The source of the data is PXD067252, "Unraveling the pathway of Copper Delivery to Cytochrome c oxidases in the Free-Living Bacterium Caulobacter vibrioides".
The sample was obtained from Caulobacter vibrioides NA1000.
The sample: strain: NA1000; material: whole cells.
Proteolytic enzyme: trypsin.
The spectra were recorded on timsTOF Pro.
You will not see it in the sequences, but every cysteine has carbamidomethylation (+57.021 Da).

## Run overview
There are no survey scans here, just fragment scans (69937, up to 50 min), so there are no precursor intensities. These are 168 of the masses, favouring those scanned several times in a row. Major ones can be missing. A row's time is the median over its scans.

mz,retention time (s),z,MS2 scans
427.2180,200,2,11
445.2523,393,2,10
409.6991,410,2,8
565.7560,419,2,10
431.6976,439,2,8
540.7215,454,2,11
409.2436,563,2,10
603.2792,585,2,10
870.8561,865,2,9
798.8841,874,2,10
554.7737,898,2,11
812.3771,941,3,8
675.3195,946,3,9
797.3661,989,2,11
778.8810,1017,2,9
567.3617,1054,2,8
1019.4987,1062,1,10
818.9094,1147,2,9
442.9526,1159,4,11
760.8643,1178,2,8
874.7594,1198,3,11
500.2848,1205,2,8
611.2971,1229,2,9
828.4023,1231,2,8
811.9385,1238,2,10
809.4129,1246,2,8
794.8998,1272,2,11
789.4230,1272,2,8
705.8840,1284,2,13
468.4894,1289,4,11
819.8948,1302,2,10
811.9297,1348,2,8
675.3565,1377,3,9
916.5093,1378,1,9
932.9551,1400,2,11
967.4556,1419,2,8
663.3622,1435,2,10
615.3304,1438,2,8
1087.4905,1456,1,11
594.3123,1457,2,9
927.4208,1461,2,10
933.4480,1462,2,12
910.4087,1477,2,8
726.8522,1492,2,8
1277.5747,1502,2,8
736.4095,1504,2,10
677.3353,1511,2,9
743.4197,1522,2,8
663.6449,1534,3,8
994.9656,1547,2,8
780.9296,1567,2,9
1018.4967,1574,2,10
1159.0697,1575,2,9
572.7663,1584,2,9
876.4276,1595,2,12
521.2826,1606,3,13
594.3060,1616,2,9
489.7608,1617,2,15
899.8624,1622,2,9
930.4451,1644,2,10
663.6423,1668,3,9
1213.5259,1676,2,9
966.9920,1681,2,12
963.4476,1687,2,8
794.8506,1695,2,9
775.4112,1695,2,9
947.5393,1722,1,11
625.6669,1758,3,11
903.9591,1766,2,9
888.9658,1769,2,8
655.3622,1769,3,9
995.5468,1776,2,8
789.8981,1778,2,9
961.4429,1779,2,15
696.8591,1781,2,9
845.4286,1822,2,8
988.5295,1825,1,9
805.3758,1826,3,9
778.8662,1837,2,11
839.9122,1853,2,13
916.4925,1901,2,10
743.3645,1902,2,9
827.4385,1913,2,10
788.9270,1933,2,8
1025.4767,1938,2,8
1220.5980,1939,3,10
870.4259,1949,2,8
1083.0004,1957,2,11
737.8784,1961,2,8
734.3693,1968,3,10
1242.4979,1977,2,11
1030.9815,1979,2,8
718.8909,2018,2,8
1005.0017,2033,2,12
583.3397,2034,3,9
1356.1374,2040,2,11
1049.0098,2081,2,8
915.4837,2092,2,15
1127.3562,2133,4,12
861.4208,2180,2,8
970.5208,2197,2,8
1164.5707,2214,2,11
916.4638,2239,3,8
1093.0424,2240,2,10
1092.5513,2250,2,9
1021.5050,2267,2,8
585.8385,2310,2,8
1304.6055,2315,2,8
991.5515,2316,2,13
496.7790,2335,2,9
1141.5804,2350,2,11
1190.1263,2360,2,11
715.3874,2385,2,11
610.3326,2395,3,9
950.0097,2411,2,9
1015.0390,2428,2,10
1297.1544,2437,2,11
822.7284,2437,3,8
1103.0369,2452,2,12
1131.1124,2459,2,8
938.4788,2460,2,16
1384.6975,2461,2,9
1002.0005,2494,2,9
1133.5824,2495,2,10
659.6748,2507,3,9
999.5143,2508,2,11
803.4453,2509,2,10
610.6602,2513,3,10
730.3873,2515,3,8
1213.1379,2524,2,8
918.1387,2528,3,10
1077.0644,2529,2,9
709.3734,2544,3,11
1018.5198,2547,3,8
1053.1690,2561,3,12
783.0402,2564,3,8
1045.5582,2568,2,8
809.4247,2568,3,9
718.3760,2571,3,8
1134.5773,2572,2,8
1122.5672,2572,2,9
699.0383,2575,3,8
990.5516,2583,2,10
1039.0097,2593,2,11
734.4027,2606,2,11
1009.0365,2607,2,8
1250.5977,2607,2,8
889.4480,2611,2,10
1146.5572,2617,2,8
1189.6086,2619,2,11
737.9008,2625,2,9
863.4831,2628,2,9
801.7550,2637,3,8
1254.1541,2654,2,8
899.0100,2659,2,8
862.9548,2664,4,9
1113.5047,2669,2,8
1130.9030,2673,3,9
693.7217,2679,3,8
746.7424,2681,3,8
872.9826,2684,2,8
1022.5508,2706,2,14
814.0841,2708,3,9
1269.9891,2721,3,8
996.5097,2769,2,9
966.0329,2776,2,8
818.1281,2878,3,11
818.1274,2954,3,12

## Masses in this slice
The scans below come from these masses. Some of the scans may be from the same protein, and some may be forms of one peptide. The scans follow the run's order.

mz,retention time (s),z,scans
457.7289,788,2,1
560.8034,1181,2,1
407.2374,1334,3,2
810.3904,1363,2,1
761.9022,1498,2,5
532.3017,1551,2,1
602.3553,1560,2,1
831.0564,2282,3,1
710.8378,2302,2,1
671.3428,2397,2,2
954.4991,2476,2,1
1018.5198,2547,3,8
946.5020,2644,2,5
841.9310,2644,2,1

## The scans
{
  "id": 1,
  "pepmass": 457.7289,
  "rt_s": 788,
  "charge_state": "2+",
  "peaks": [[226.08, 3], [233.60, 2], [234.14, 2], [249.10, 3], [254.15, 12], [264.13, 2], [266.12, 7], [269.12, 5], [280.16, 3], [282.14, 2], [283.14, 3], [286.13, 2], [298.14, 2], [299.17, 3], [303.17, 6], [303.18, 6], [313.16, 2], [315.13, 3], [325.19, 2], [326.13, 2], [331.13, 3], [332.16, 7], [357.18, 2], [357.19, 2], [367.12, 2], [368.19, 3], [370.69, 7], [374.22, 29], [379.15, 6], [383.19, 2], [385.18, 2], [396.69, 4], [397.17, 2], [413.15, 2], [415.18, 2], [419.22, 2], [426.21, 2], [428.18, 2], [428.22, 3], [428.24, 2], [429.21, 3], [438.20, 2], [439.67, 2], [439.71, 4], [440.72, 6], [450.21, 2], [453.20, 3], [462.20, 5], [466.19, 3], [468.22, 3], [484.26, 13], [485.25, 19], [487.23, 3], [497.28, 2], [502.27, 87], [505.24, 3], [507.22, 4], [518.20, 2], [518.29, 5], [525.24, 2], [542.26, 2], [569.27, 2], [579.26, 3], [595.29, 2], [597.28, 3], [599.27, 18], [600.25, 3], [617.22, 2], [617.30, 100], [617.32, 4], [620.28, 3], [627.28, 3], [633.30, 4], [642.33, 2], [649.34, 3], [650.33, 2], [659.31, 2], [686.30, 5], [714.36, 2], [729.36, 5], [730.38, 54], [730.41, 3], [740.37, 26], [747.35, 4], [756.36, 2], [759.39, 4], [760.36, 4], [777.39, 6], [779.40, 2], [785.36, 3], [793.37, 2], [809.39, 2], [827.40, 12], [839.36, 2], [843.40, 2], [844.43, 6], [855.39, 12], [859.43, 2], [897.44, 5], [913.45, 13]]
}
Leading candidate: HQMSINGK, probability 0.90
From: HipA-family phosphatidylinositol 3/4-kinase (CCNA_02858, A0A0H3CA56)
Assignments:
m/z 233.60: b4-H2O²⁺
m/z 249.10: b2-NH3
m/z 266.12: b2
m/z 379.15: b3-H2O
m/z 397.17: b3
m/z 466.19: b4-H2O
m/z 518.29: y5
m/z 579.26: b5-H2O
m/z 597.28: b5
m/z 649.34: y6
m/z 759.39: y7-H2O
m/z 760.36: y7-NH3
m/z 777.39: y7
Likely interfering peptide: ANLDQAQR, charge 2, m/z 458.24; its peaks: y2 303.18, y3 374.22, y4 502.27, b5 542.26, y5 617.30, y6 730.38, y7 844.43

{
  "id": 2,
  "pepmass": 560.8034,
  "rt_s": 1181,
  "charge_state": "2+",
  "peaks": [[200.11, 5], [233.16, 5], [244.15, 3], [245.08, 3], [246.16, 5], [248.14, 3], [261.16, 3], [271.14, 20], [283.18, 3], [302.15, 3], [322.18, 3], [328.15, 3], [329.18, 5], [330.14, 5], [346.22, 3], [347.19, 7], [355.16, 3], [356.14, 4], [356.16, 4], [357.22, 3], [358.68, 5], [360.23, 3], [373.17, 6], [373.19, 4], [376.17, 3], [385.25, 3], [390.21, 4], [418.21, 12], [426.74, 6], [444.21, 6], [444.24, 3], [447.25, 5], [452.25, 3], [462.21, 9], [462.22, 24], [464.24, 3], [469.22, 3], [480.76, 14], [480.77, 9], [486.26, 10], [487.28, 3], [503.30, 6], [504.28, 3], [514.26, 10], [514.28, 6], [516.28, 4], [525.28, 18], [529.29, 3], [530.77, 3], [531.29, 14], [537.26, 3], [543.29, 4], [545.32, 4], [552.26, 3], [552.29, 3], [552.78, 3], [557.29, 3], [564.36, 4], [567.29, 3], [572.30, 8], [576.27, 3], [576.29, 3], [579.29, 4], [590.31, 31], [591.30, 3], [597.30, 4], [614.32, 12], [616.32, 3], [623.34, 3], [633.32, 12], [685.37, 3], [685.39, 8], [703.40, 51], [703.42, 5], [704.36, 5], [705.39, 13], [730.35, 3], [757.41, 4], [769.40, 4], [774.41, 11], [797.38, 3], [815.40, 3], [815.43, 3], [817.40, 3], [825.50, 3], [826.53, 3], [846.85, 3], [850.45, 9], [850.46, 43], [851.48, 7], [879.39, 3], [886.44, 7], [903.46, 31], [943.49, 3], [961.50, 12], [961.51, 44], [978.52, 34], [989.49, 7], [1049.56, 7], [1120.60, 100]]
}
Leading candidate: AAQFLKDEAK, probability 0.99
From: Succinate--CoA ligase [ADP-forming] subunit alpha (sucD, A0A0H3C3C4)
Assignments:
m/z 245.08: int(DE)
m/z 261.16: int(FL)
m/z 271.14: b3
m/z 329.18: y3-H2O
m/z 347.19: y3
m/z 355.16: int(KDE-H2O)
m/z 373.17: int(KDE)
m/z 390.21: a4
m/z 418.21: b4
m/z 444.21: y4-H2O
m/z 462.22: y4
m/z 480.76: y8-H2O²⁺
m/z 503.30: a5
m/z 504.28: int(FLKD)
m/z 514.26: b5-NH3
m/z 516.28: y9-H2O²⁺
m/z 525.28: y9²⁺
m/z 531.29: b5
m/z 552.29: parent-NH3²⁺
m/z 552.78: parent-NH3²⁺+i
m/z 572.30: y5-H2O
m/z 590.31: y5
m/z 685.39: y6-H2O
m/z 703.40: y6
m/z 774.41: b7
m/z 850.46: y7
m/z 903.46: b8
m/z 961.50: y8-NH3
m/z 978.52: y8
m/z 1049.56: y9
m/z 1120.60: parent

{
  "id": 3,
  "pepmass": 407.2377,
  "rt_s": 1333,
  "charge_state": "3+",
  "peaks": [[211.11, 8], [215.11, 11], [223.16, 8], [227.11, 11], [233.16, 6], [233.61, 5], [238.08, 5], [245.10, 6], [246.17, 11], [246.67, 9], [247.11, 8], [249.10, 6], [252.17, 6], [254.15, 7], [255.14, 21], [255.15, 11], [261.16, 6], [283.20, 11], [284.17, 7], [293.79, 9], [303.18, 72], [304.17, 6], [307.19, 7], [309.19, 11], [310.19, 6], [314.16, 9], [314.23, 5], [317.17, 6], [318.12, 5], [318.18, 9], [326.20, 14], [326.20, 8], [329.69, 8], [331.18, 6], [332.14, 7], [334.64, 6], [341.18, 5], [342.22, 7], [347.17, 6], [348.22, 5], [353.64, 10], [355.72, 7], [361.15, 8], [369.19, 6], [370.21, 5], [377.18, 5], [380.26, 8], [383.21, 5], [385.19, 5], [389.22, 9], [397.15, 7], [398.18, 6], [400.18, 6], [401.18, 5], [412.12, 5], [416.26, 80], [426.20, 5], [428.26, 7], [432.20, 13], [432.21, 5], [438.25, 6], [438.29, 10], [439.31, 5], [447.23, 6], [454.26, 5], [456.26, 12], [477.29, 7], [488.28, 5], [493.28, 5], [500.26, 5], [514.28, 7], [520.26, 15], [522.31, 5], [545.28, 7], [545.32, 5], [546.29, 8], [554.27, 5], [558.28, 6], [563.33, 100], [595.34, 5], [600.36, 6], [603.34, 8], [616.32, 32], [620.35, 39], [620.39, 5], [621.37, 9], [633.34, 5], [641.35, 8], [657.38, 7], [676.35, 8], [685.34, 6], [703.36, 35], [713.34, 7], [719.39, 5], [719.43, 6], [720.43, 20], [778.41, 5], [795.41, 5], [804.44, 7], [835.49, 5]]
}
Leading candidate: KKPM[Oxidation]VGFIAGR, probability 0.99
From: Succinate--CoA ligase [ADP-forming] subunit alpha (sucD, A0A0H3C3C4)
Assignments:
m/z 215.11: y2-NH3
m/z 303.18: y3
m/z 304.17: int(VGF)
m/z 318.18: int(GFI)
m/z 389.22: int(GFIA)
m/z 416.26: y4
m/z 514.28: b10-H2O²⁺
m/z 563.33: y5
m/z 600.36: b5
m/z 620.35: y6
m/z 657.38: b6
m/z 719.43: y7
m/z 804.44: b7

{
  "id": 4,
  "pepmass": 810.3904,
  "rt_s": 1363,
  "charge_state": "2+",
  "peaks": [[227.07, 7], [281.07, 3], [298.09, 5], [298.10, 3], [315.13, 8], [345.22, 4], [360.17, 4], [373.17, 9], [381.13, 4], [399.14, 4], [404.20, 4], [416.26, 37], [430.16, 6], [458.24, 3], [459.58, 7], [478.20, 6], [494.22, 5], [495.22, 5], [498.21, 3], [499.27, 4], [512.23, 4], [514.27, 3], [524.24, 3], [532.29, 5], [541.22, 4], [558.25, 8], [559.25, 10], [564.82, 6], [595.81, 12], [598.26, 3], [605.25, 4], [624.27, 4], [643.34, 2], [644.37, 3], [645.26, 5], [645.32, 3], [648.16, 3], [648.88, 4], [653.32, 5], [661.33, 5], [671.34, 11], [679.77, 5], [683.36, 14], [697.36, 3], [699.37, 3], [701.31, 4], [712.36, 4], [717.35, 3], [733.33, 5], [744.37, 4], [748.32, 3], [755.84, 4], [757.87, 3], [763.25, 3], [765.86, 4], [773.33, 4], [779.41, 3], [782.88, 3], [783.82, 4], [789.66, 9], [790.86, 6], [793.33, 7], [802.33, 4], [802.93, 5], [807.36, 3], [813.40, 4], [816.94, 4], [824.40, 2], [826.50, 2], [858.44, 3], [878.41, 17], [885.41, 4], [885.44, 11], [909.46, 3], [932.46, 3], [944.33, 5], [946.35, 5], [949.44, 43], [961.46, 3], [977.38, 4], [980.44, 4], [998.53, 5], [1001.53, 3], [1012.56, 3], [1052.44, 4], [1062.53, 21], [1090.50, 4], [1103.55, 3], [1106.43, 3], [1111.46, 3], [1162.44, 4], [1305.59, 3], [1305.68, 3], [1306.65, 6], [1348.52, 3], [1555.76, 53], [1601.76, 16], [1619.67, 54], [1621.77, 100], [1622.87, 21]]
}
Leading candidate: GGAEDKIAAM[Oxidation]EDAGIR, probability 0.99
From: Succinate--CoA ligase [ADP-forming] subunit alpha (sucD, A0A0H3C3C4)
Assignments:
m/z 315.13: b4
m/z 345.22: y3
m/z 373.17: int(EDK)
m/z 416.26: y4
m/z 430.16: b5
m/z 514.27: y5-NH3
m/z 541.22: b6-NH3
m/z 558.25: b6
m/z 595.81: y11²⁺
m/z 643.34: a7
m/z 653.32: y12²⁺
m/z 671.34: b7
m/z 744.37: y14-H2O²⁺
m/z 807.36: y7
m/z 813.40: b9
m/z 878.41: y8
m/z 885.44: y9-CH4SO
m/z 949.44: y9
m/z 998.53: y10-CH4SO
m/z 1062.53: y10

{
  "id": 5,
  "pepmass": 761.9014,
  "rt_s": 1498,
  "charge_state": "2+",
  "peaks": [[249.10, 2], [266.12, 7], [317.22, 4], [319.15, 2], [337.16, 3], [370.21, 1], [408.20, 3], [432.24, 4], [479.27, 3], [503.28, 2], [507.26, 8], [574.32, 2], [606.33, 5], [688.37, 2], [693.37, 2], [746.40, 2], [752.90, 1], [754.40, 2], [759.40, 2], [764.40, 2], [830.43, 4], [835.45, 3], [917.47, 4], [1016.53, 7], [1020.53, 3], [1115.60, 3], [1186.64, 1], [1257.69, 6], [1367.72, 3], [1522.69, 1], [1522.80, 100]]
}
Leading candidate: HQAAVVSAANAADLGK, probability 0.99
From: SWIM zinc finger family protein (CCNA_03596, A0A0H3CC00)
Assignments:
m/z 249.10: b2-NH3
m/z 266.12: b2
m/z 317.22: y3
m/z 319.15: b3-H2O
m/z 337.16: b3
m/z 370.21: int(QAAV)
m/z 408.20: b4
m/z 432.24: y4
m/z 479.27: a5
m/z 503.28: y5
m/z 507.26: b5
m/z 574.32: y6
m/z 606.33: b6
m/z 688.37: y7
m/z 693.37: b7
m/z 746.40: b8-H2O
m/z 752.90: parent-H2O²⁺
m/z 759.40: y8
m/z 764.40: b8
m/z 830.43: y9
m/z 835.45: b9
m/z 917.47: y10
m/z 1016.53: y11
m/z 1020.53: b11
m/z 1115.60: y12
m/z 1186.64: y13
m/z 1257.69: y14
m/z 1367.72: y15-H2O
m/z 1522.80: parent

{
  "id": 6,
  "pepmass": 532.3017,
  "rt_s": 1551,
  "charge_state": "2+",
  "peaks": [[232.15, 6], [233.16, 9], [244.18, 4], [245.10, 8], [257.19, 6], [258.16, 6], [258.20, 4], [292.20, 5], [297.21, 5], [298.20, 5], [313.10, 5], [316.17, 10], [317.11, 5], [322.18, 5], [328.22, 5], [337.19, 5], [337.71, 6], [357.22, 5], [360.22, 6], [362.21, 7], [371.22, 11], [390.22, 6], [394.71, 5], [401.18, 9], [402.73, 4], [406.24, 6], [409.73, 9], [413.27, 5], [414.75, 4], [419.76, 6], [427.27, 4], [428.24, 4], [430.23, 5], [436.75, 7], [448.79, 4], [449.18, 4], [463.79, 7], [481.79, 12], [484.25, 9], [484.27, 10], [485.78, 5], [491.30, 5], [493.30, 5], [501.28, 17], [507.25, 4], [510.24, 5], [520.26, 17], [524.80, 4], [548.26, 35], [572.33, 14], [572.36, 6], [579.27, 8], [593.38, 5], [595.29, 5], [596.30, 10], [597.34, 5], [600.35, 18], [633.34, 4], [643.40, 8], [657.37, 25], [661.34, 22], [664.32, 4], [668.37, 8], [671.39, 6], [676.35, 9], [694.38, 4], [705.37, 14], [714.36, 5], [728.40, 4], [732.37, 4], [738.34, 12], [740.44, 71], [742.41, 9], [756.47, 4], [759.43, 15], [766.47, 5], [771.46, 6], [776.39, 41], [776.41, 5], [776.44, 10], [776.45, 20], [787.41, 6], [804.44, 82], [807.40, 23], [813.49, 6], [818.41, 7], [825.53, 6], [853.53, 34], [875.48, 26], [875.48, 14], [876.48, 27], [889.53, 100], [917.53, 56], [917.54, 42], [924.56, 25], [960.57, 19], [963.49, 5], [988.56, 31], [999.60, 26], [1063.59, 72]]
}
Relative to scan 3, the neutral mass is about 156.10 Da lighter. Recurring here: scan 3's b5, b6 and b7.
Leading candidate: KKPM[Oxidation]VGFIAG, probability 0.98
From: Succinate--CoA ligase [ADP-forming] subunit alpha (sucD, A0A0H3C3C4)
Assignments:
m/z 257.19: b2
m/z 401.18: int(PM[Oxidation]VG)
m/z 402.73: b7²⁺
m/z 484.25: b4-NH3
m/z 485.78: b9-H2O²⁺
m/z 501.28: b4
m/z 548.26: int(PM[Oxidation]VGF)
m/z 572.36: a5
m/z 593.38: b6-CH4SO
m/z 600.35: b5
m/z 657.37: b6
m/z 661.34: int(PM[Oxidation]VGFI)
m/z 740.44: b7-CH4SO
m/z 776.45: a7
m/z 787.41: b7-NH3
m/z 804.44: b7
m/z 807.40: y8
m/z 853.53: b8-CH4SO
m/z 889.53: a8
m/z 917.53: b8
m/z 924.56: b9-CH4SO
m/z 960.57: a9
m/z 988.56: b9
m/z 1063.59: parent

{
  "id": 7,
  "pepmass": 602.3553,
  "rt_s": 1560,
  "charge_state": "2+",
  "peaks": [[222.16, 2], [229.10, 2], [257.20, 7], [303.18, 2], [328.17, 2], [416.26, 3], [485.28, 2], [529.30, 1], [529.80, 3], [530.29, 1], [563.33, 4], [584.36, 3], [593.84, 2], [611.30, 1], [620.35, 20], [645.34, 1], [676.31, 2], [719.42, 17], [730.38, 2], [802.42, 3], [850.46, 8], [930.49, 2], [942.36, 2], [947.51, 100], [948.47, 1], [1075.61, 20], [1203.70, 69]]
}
Relative to scan 3, this peptide measures about 16.00 Da lighter. Recurring here: that scan's y3, y4, y5, y6 and y7. Moved by the same mass: scan 3's b5 to 584.36.
Leading candidate: KKPMVGFIAGR, probability 0.99
From: Succinate--CoA ligase [ADP-forming] subunit alpha (sucD, A0A0H3C3C4)
Assignments:
m/z 229.10: int(PM)
m/z 257.20: b2
m/z 303.18: y3
m/z 328.17: int(PMV)
m/z 416.26: y4
m/z 529.80: y10-NH3²⁺
m/z 563.33: y5
m/z 584.36: b5
m/z 593.84: parent-NH3²⁺
m/z 620.35: y6
m/z 645.34: int(PMVGFI)
m/z 719.42: y7
m/z 850.46: y8
m/z 930.49: y9-NH3
m/z 947.51: y9
m/z 1075.61: y10
m/z 1203.70: parent

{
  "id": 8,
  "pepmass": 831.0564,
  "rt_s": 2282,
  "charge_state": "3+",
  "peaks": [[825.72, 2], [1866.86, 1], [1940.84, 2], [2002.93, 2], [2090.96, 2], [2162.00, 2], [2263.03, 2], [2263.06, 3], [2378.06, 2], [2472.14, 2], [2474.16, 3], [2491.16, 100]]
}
Leading candidate: IDTASHEDRPEWMGTVDFSGLK, probability 0.90
From: UPF0114 protein CCNA_01088 (CCNA_01088, A0A0H3C751)
Assignments:
m/z 1866.86: y16
m/z 1940.84: b17
m/z 2090.96: y18
m/z 2162.00: y19
m/z 2263.03: y20
m/z 2378.06: y21
m/z 2491.16: parent

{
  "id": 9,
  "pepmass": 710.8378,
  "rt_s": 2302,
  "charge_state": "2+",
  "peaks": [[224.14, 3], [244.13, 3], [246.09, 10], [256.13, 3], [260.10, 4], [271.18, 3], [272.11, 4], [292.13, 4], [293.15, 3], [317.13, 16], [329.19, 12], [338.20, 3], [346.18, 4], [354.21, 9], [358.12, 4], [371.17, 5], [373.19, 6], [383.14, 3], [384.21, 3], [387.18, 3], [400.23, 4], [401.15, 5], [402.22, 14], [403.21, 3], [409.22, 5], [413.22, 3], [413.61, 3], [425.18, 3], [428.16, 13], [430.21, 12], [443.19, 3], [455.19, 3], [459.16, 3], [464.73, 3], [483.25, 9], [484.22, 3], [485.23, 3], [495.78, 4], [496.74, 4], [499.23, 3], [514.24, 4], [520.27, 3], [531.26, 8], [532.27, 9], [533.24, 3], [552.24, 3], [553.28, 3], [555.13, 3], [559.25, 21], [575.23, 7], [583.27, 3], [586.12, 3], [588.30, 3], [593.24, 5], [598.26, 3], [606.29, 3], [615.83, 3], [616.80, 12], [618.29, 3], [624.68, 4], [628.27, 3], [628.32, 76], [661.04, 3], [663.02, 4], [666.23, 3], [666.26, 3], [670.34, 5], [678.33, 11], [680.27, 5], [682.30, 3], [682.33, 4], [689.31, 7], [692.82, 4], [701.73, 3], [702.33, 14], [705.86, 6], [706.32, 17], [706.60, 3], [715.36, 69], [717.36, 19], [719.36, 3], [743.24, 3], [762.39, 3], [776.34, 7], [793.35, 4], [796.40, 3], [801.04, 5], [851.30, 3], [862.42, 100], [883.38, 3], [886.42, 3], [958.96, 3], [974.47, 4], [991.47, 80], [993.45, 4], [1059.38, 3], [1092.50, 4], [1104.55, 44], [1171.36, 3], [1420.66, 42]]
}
Leading candidate: GMGALEFSPMAGPR, probability 0.99
From: HipA-family phosphatidylinositol 3/4-kinase (CCNA_02858, A0A0H3CA56)
Assignments:
m/z 246.09: b3
m/z 317.13: b4
m/z 329.19: y3
m/z 400.23: y4
m/z 430.21: b5
m/z 514.24: y5-NH3
m/z 531.26: y5
m/z 559.25: b6
m/z 588.30: y11²⁺
m/z 616.80: y12²⁺
m/z 628.32: y6
m/z 678.33: a7
m/z 682.33: y13²⁺
m/z 702.33: parent-NH3²⁺
m/z 706.32: b7
m/z 715.36: y7
m/z 793.35: b8
m/z 862.42: y8
m/z 991.47: y9
m/z 1092.50: b11
m/z 1104.55: y10
m/z 1420.66: parent

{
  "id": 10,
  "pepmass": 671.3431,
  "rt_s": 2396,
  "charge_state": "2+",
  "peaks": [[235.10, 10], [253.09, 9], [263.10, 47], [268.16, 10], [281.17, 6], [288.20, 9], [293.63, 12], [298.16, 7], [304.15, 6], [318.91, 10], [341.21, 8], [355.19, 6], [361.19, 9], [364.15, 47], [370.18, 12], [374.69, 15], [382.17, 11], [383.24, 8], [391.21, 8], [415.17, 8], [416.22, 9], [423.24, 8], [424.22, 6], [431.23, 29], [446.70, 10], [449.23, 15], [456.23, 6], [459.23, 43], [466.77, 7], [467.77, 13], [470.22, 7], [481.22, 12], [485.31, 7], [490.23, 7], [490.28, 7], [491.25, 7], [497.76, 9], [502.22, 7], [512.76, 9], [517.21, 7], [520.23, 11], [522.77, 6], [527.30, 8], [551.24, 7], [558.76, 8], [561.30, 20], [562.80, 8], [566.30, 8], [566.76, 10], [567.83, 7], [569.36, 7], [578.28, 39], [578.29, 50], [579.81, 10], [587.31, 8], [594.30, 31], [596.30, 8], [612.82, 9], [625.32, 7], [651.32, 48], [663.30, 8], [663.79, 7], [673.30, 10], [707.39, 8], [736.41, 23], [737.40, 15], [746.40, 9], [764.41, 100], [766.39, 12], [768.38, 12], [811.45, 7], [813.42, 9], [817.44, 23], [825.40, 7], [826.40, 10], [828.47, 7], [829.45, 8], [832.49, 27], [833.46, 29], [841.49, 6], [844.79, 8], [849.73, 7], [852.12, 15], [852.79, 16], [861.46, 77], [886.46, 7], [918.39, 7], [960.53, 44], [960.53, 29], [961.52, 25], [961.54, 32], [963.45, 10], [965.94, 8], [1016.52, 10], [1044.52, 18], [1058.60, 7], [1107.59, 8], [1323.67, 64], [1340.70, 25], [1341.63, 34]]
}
Leading candidate: GGQTHIGLPVFDT, probability 0.99
From: Succinate--CoA ligase [ADP-forming] subunit alpha (sucD, A0A0H3C3C4)
Assignments:
m/z 364.15: y3-H2O
m/z 382.17: y3
m/z 431.23: b9²⁺
m/z 459.23: int(PVFD)
m/z 481.22: b5
m/z 566.30: a6
m/z 578.29: y5
m/z 594.30: b6
m/z 651.32: b7
m/z 736.41: a8
m/z 746.40: b8-H2O
m/z 764.41: b8
m/z 861.46: b9
m/z 960.53: b10
m/z 1107.59: b11

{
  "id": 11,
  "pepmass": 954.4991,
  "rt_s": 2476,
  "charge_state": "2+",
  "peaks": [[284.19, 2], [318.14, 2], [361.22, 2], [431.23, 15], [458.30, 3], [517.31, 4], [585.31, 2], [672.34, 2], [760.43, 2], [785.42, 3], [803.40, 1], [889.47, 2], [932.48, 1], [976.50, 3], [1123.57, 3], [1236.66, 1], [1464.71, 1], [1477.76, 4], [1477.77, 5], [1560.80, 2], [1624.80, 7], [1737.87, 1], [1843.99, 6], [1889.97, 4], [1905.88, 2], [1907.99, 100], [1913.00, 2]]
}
Leading candidate: IGIM[Oxidation]PGSIFSEGSVGVVSR, probability 0.99
From: Succinate--CoA ligase [ADP-forming] subunit alpha (sucD, A0A0H3C3C4)
Assignments:
m/z 284.19: b3
m/z 361.22: y3
m/z 431.23: b4
m/z 517.31: y5
m/z 585.31: b6
m/z 672.34: b7
m/z 760.43: y8
m/z 785.42: b8
m/z 889.47: y9
m/z 932.48: b9
m/z 976.50: y10
m/z 1123.57: y11
m/z 1236.66: y12
m/z 1477.77: y15
m/z 1560.80: y16-CH4SO
m/z 1624.80: y16
m/z 1737.87: y17
m/z 1907.99: parent

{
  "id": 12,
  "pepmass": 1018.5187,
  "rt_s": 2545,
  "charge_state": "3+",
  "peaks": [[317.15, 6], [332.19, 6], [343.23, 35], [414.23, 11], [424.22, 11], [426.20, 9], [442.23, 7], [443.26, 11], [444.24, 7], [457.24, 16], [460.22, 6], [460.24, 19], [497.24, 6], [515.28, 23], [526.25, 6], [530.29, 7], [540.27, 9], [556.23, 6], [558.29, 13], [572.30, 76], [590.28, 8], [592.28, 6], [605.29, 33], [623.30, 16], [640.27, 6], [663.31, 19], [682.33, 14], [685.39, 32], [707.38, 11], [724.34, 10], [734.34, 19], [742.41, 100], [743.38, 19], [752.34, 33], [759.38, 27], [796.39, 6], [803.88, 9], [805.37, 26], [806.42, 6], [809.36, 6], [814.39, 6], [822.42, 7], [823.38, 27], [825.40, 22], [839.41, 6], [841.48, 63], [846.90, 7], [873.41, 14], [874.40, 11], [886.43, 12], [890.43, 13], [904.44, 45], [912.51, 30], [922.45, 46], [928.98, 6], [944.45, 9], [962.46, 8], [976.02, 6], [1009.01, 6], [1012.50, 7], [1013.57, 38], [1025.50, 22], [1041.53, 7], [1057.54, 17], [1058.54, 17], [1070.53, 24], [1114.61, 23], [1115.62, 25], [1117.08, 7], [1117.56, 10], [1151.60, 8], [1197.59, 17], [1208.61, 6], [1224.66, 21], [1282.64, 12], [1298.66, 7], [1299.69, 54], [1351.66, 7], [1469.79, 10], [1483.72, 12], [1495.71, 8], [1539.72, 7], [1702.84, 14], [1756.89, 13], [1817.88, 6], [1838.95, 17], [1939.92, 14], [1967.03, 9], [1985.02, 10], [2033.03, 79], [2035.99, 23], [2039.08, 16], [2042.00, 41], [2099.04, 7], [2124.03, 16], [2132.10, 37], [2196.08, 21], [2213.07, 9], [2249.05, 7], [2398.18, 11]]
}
Leading candidate: SGTLTYEAVFQTTNAGLGQTTAVGIGGDPVK, probability 0.99
From: Succinate--CoA ligase [ADP-forming] subunit alpha (sucD, A0A0H3C3C4)
Assignments:
m/z 317.15: int(TTN)
m/z 343.23: y3
m/z 442.23: b5-H2O
m/z 460.24: b5
m/z 515.28: y5
m/z 572.30: y6
m/z 605.29: b6-H2O
m/z 623.30: b6
m/z 685.39: y7
m/z 734.34: b7-H2O
m/z 742.41: y8
m/z 752.34: b7
m/z 805.37: b8-H2O
m/z 823.38: b8
m/z 841.48: y9
m/z 904.44: b9-H2O
m/z 912.51: y10
m/z 922.45: b9
m/z 928.98: y20²⁺
m/z 1012.50: parent-H2O³⁺
m/z 1013.57: y11
m/z 1057.54: y22-H2O²⁺
m/z 1114.61: y12
m/z 1115.62: y12+i
m/z 1151.60: y24²⁺
m/z 1197.59: b11
m/z 1224.66: y13-H2O
m/z 1282.64: y14-NH3
m/z 1299.69: y14
m/z 1469.79: y16
m/z 1495.71: b14-H2O
m/z 1838.95: y20-H2O
m/z 1939.92: b19
m/z 1967.03: y21-H2O
m/z 1985.02: y21
m/z 2124.03: b21-H2O
m/z 2132.10: y22
m/z 2196.08: b22-NH3
m/z 2213.07: b22

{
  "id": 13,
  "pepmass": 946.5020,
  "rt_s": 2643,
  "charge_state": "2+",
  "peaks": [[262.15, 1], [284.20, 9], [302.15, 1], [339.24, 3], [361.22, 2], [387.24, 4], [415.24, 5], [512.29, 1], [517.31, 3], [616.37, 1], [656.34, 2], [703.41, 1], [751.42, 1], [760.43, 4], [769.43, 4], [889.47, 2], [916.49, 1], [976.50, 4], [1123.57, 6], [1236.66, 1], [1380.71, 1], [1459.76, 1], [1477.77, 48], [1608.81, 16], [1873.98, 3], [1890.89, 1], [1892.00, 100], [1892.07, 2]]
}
Against scan 11, this peptide measures about 15.99 Da lighter. Recurring here: that scan's y3, y5, y8, y9, y10, y11, y12 and y15. Moved by the same mass: scan 11's b4 to 415.24, b7 to 656.34, b8 to 769.43, b9 to 916.49, y16 to 1608.81.
Leading candidate: IGIMPGSIFSEGSVGVVSR, probability 0.99
From: Succinate--CoA ligase [ADP-forming] subunit alpha (sucD, A0A0H3C3C4)
Assignments:
m/z 262.15: y2
m/z 284.20: b3
m/z 302.15: int(GIM)
m/z 361.22: y3
m/z 387.24: a4
m/z 415.24: b4
m/z 512.29: b5
m/z 517.31: y5
m/z 616.37: y6
m/z 656.34: b7
m/z 703.41: y7
m/z 751.42: b8-H2O
m/z 760.43: y8
m/z 769.43: b8
m/z 889.47: y9
m/z 916.49: b9
m/z 976.50: y10
m/z 1123.57: y11
m/z 1236.66: y12
m/z 1380.71: y14
m/z 1459.76: y15-H2O
m/z 1477.77: y15
m/z 1608.81: y16
m/z 1892.00: parent

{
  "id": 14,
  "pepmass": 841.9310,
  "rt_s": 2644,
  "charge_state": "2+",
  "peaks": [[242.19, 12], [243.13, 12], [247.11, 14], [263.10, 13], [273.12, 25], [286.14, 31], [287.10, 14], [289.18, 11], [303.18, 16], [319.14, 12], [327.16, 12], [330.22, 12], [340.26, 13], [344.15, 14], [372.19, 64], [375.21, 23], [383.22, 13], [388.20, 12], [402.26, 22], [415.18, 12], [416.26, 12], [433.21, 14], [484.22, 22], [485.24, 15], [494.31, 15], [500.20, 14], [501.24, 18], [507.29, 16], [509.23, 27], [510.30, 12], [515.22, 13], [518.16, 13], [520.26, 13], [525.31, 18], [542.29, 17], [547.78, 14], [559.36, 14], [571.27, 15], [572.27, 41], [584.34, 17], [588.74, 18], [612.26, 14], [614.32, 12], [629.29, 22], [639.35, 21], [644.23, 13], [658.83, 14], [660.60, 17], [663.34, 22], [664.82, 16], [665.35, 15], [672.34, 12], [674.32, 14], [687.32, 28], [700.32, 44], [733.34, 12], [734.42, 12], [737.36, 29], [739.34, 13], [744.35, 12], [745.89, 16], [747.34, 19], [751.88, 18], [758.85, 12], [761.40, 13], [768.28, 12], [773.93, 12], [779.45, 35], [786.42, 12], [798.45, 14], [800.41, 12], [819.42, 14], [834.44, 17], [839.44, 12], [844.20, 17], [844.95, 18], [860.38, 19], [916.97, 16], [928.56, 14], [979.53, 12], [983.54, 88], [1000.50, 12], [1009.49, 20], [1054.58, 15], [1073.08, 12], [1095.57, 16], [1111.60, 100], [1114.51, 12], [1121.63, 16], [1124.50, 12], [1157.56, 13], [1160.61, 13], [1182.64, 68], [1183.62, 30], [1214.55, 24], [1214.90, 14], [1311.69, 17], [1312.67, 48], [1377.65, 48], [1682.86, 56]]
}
Leading candidate: SGQVEAGAGFGYWLLK, probability 0.99
From: HipA-family phosphatidylinositol 3/4-kinase (CCNA_02858, A0A0H3CA56)
Assignments:
m/z 242.19: y2-H2O
m/z 273.12: b3
m/z 372.19: b4
m/z 501.24: b5
m/z 520.26: int(GYWL)
m/z 547.78: y10-NH3²⁺
m/z 559.36: y4
m/z 572.27: b6
m/z 612.26: b7-NH3
m/z 629.29: b7
m/z 672.34: a8
m/z 700.32: b8
m/z 739.34: b9-H2O
m/z 761.40: y14-NH3²⁺
m/z 779.45: y6
m/z 983.54: y8
m/z 1054.58: y9
m/z 1111.60: y10
m/z 1124.50: b12
m/z 1182.64: y11
m/z 1311.69: y12
m/z 1682.86: parent

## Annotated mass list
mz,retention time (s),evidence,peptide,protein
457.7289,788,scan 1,HQMSINGK,HipA-family phosphatidylinositol 3/4-kinase (A0A0H3CA56)
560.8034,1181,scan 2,AAQFLKDEAK,sucD
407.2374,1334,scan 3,KKPM[Oxidation]VGFIAGR,sucD
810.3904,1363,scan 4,GGAEDKIAAM[Oxidation]EDAGIR,sucD
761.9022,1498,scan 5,HQAAVVSAANAADLGK,SWIM zinc finger family protein (A0A0H3CC00)
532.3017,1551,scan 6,KKPM[Oxidation]VGFIAG,sucD
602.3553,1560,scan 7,KKPMVGFIAGR,sucD
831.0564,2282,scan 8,IDTASHEDRPEWMGTVDFSGLK,UPF0114 protein CCNA_01088 (A0A0H3C751)
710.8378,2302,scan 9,GMGALEFSPMAGPR,HipA-family phosphatidylinositol 3/4-kinase (A0A0H3CA56)
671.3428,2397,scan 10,GGQTHIGLPVFDT,sucD
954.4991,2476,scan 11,IGIM[Oxidation]PGSIFSEGSVGVVSR,sucD
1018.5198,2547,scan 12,SGTLTYEAVFQTTNAGLGQTTAVGIGGDPVK,sucD
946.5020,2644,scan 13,IGIMPGSIFSEGSVGVVSR,sucD
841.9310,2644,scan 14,SGQVEAGAGFGYWLLK,HipA-family phosphatidylinositol 3/4-kinase (A0A0H3CA56)

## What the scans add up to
- Scans 1, 9 and 14: 3 peptides of HipA-family phosphatidylinositol 3/4-kinase (CCNA_02858, A0A0H3CA56). These scans cover residues 110-123, 192-207 and 364-371 of its 435 residues.
- Scans 2, 3, 4, 6, 7, 10, 11, 12 and 13: 7 peptides of Succinate--CoA ligase [ADP-forming] subunit alpha (sucD, A0A0H3C3C4). These scans cover residues 44-56, 135-184, 218-227, 231-241 and 261-276 of its 294 residues.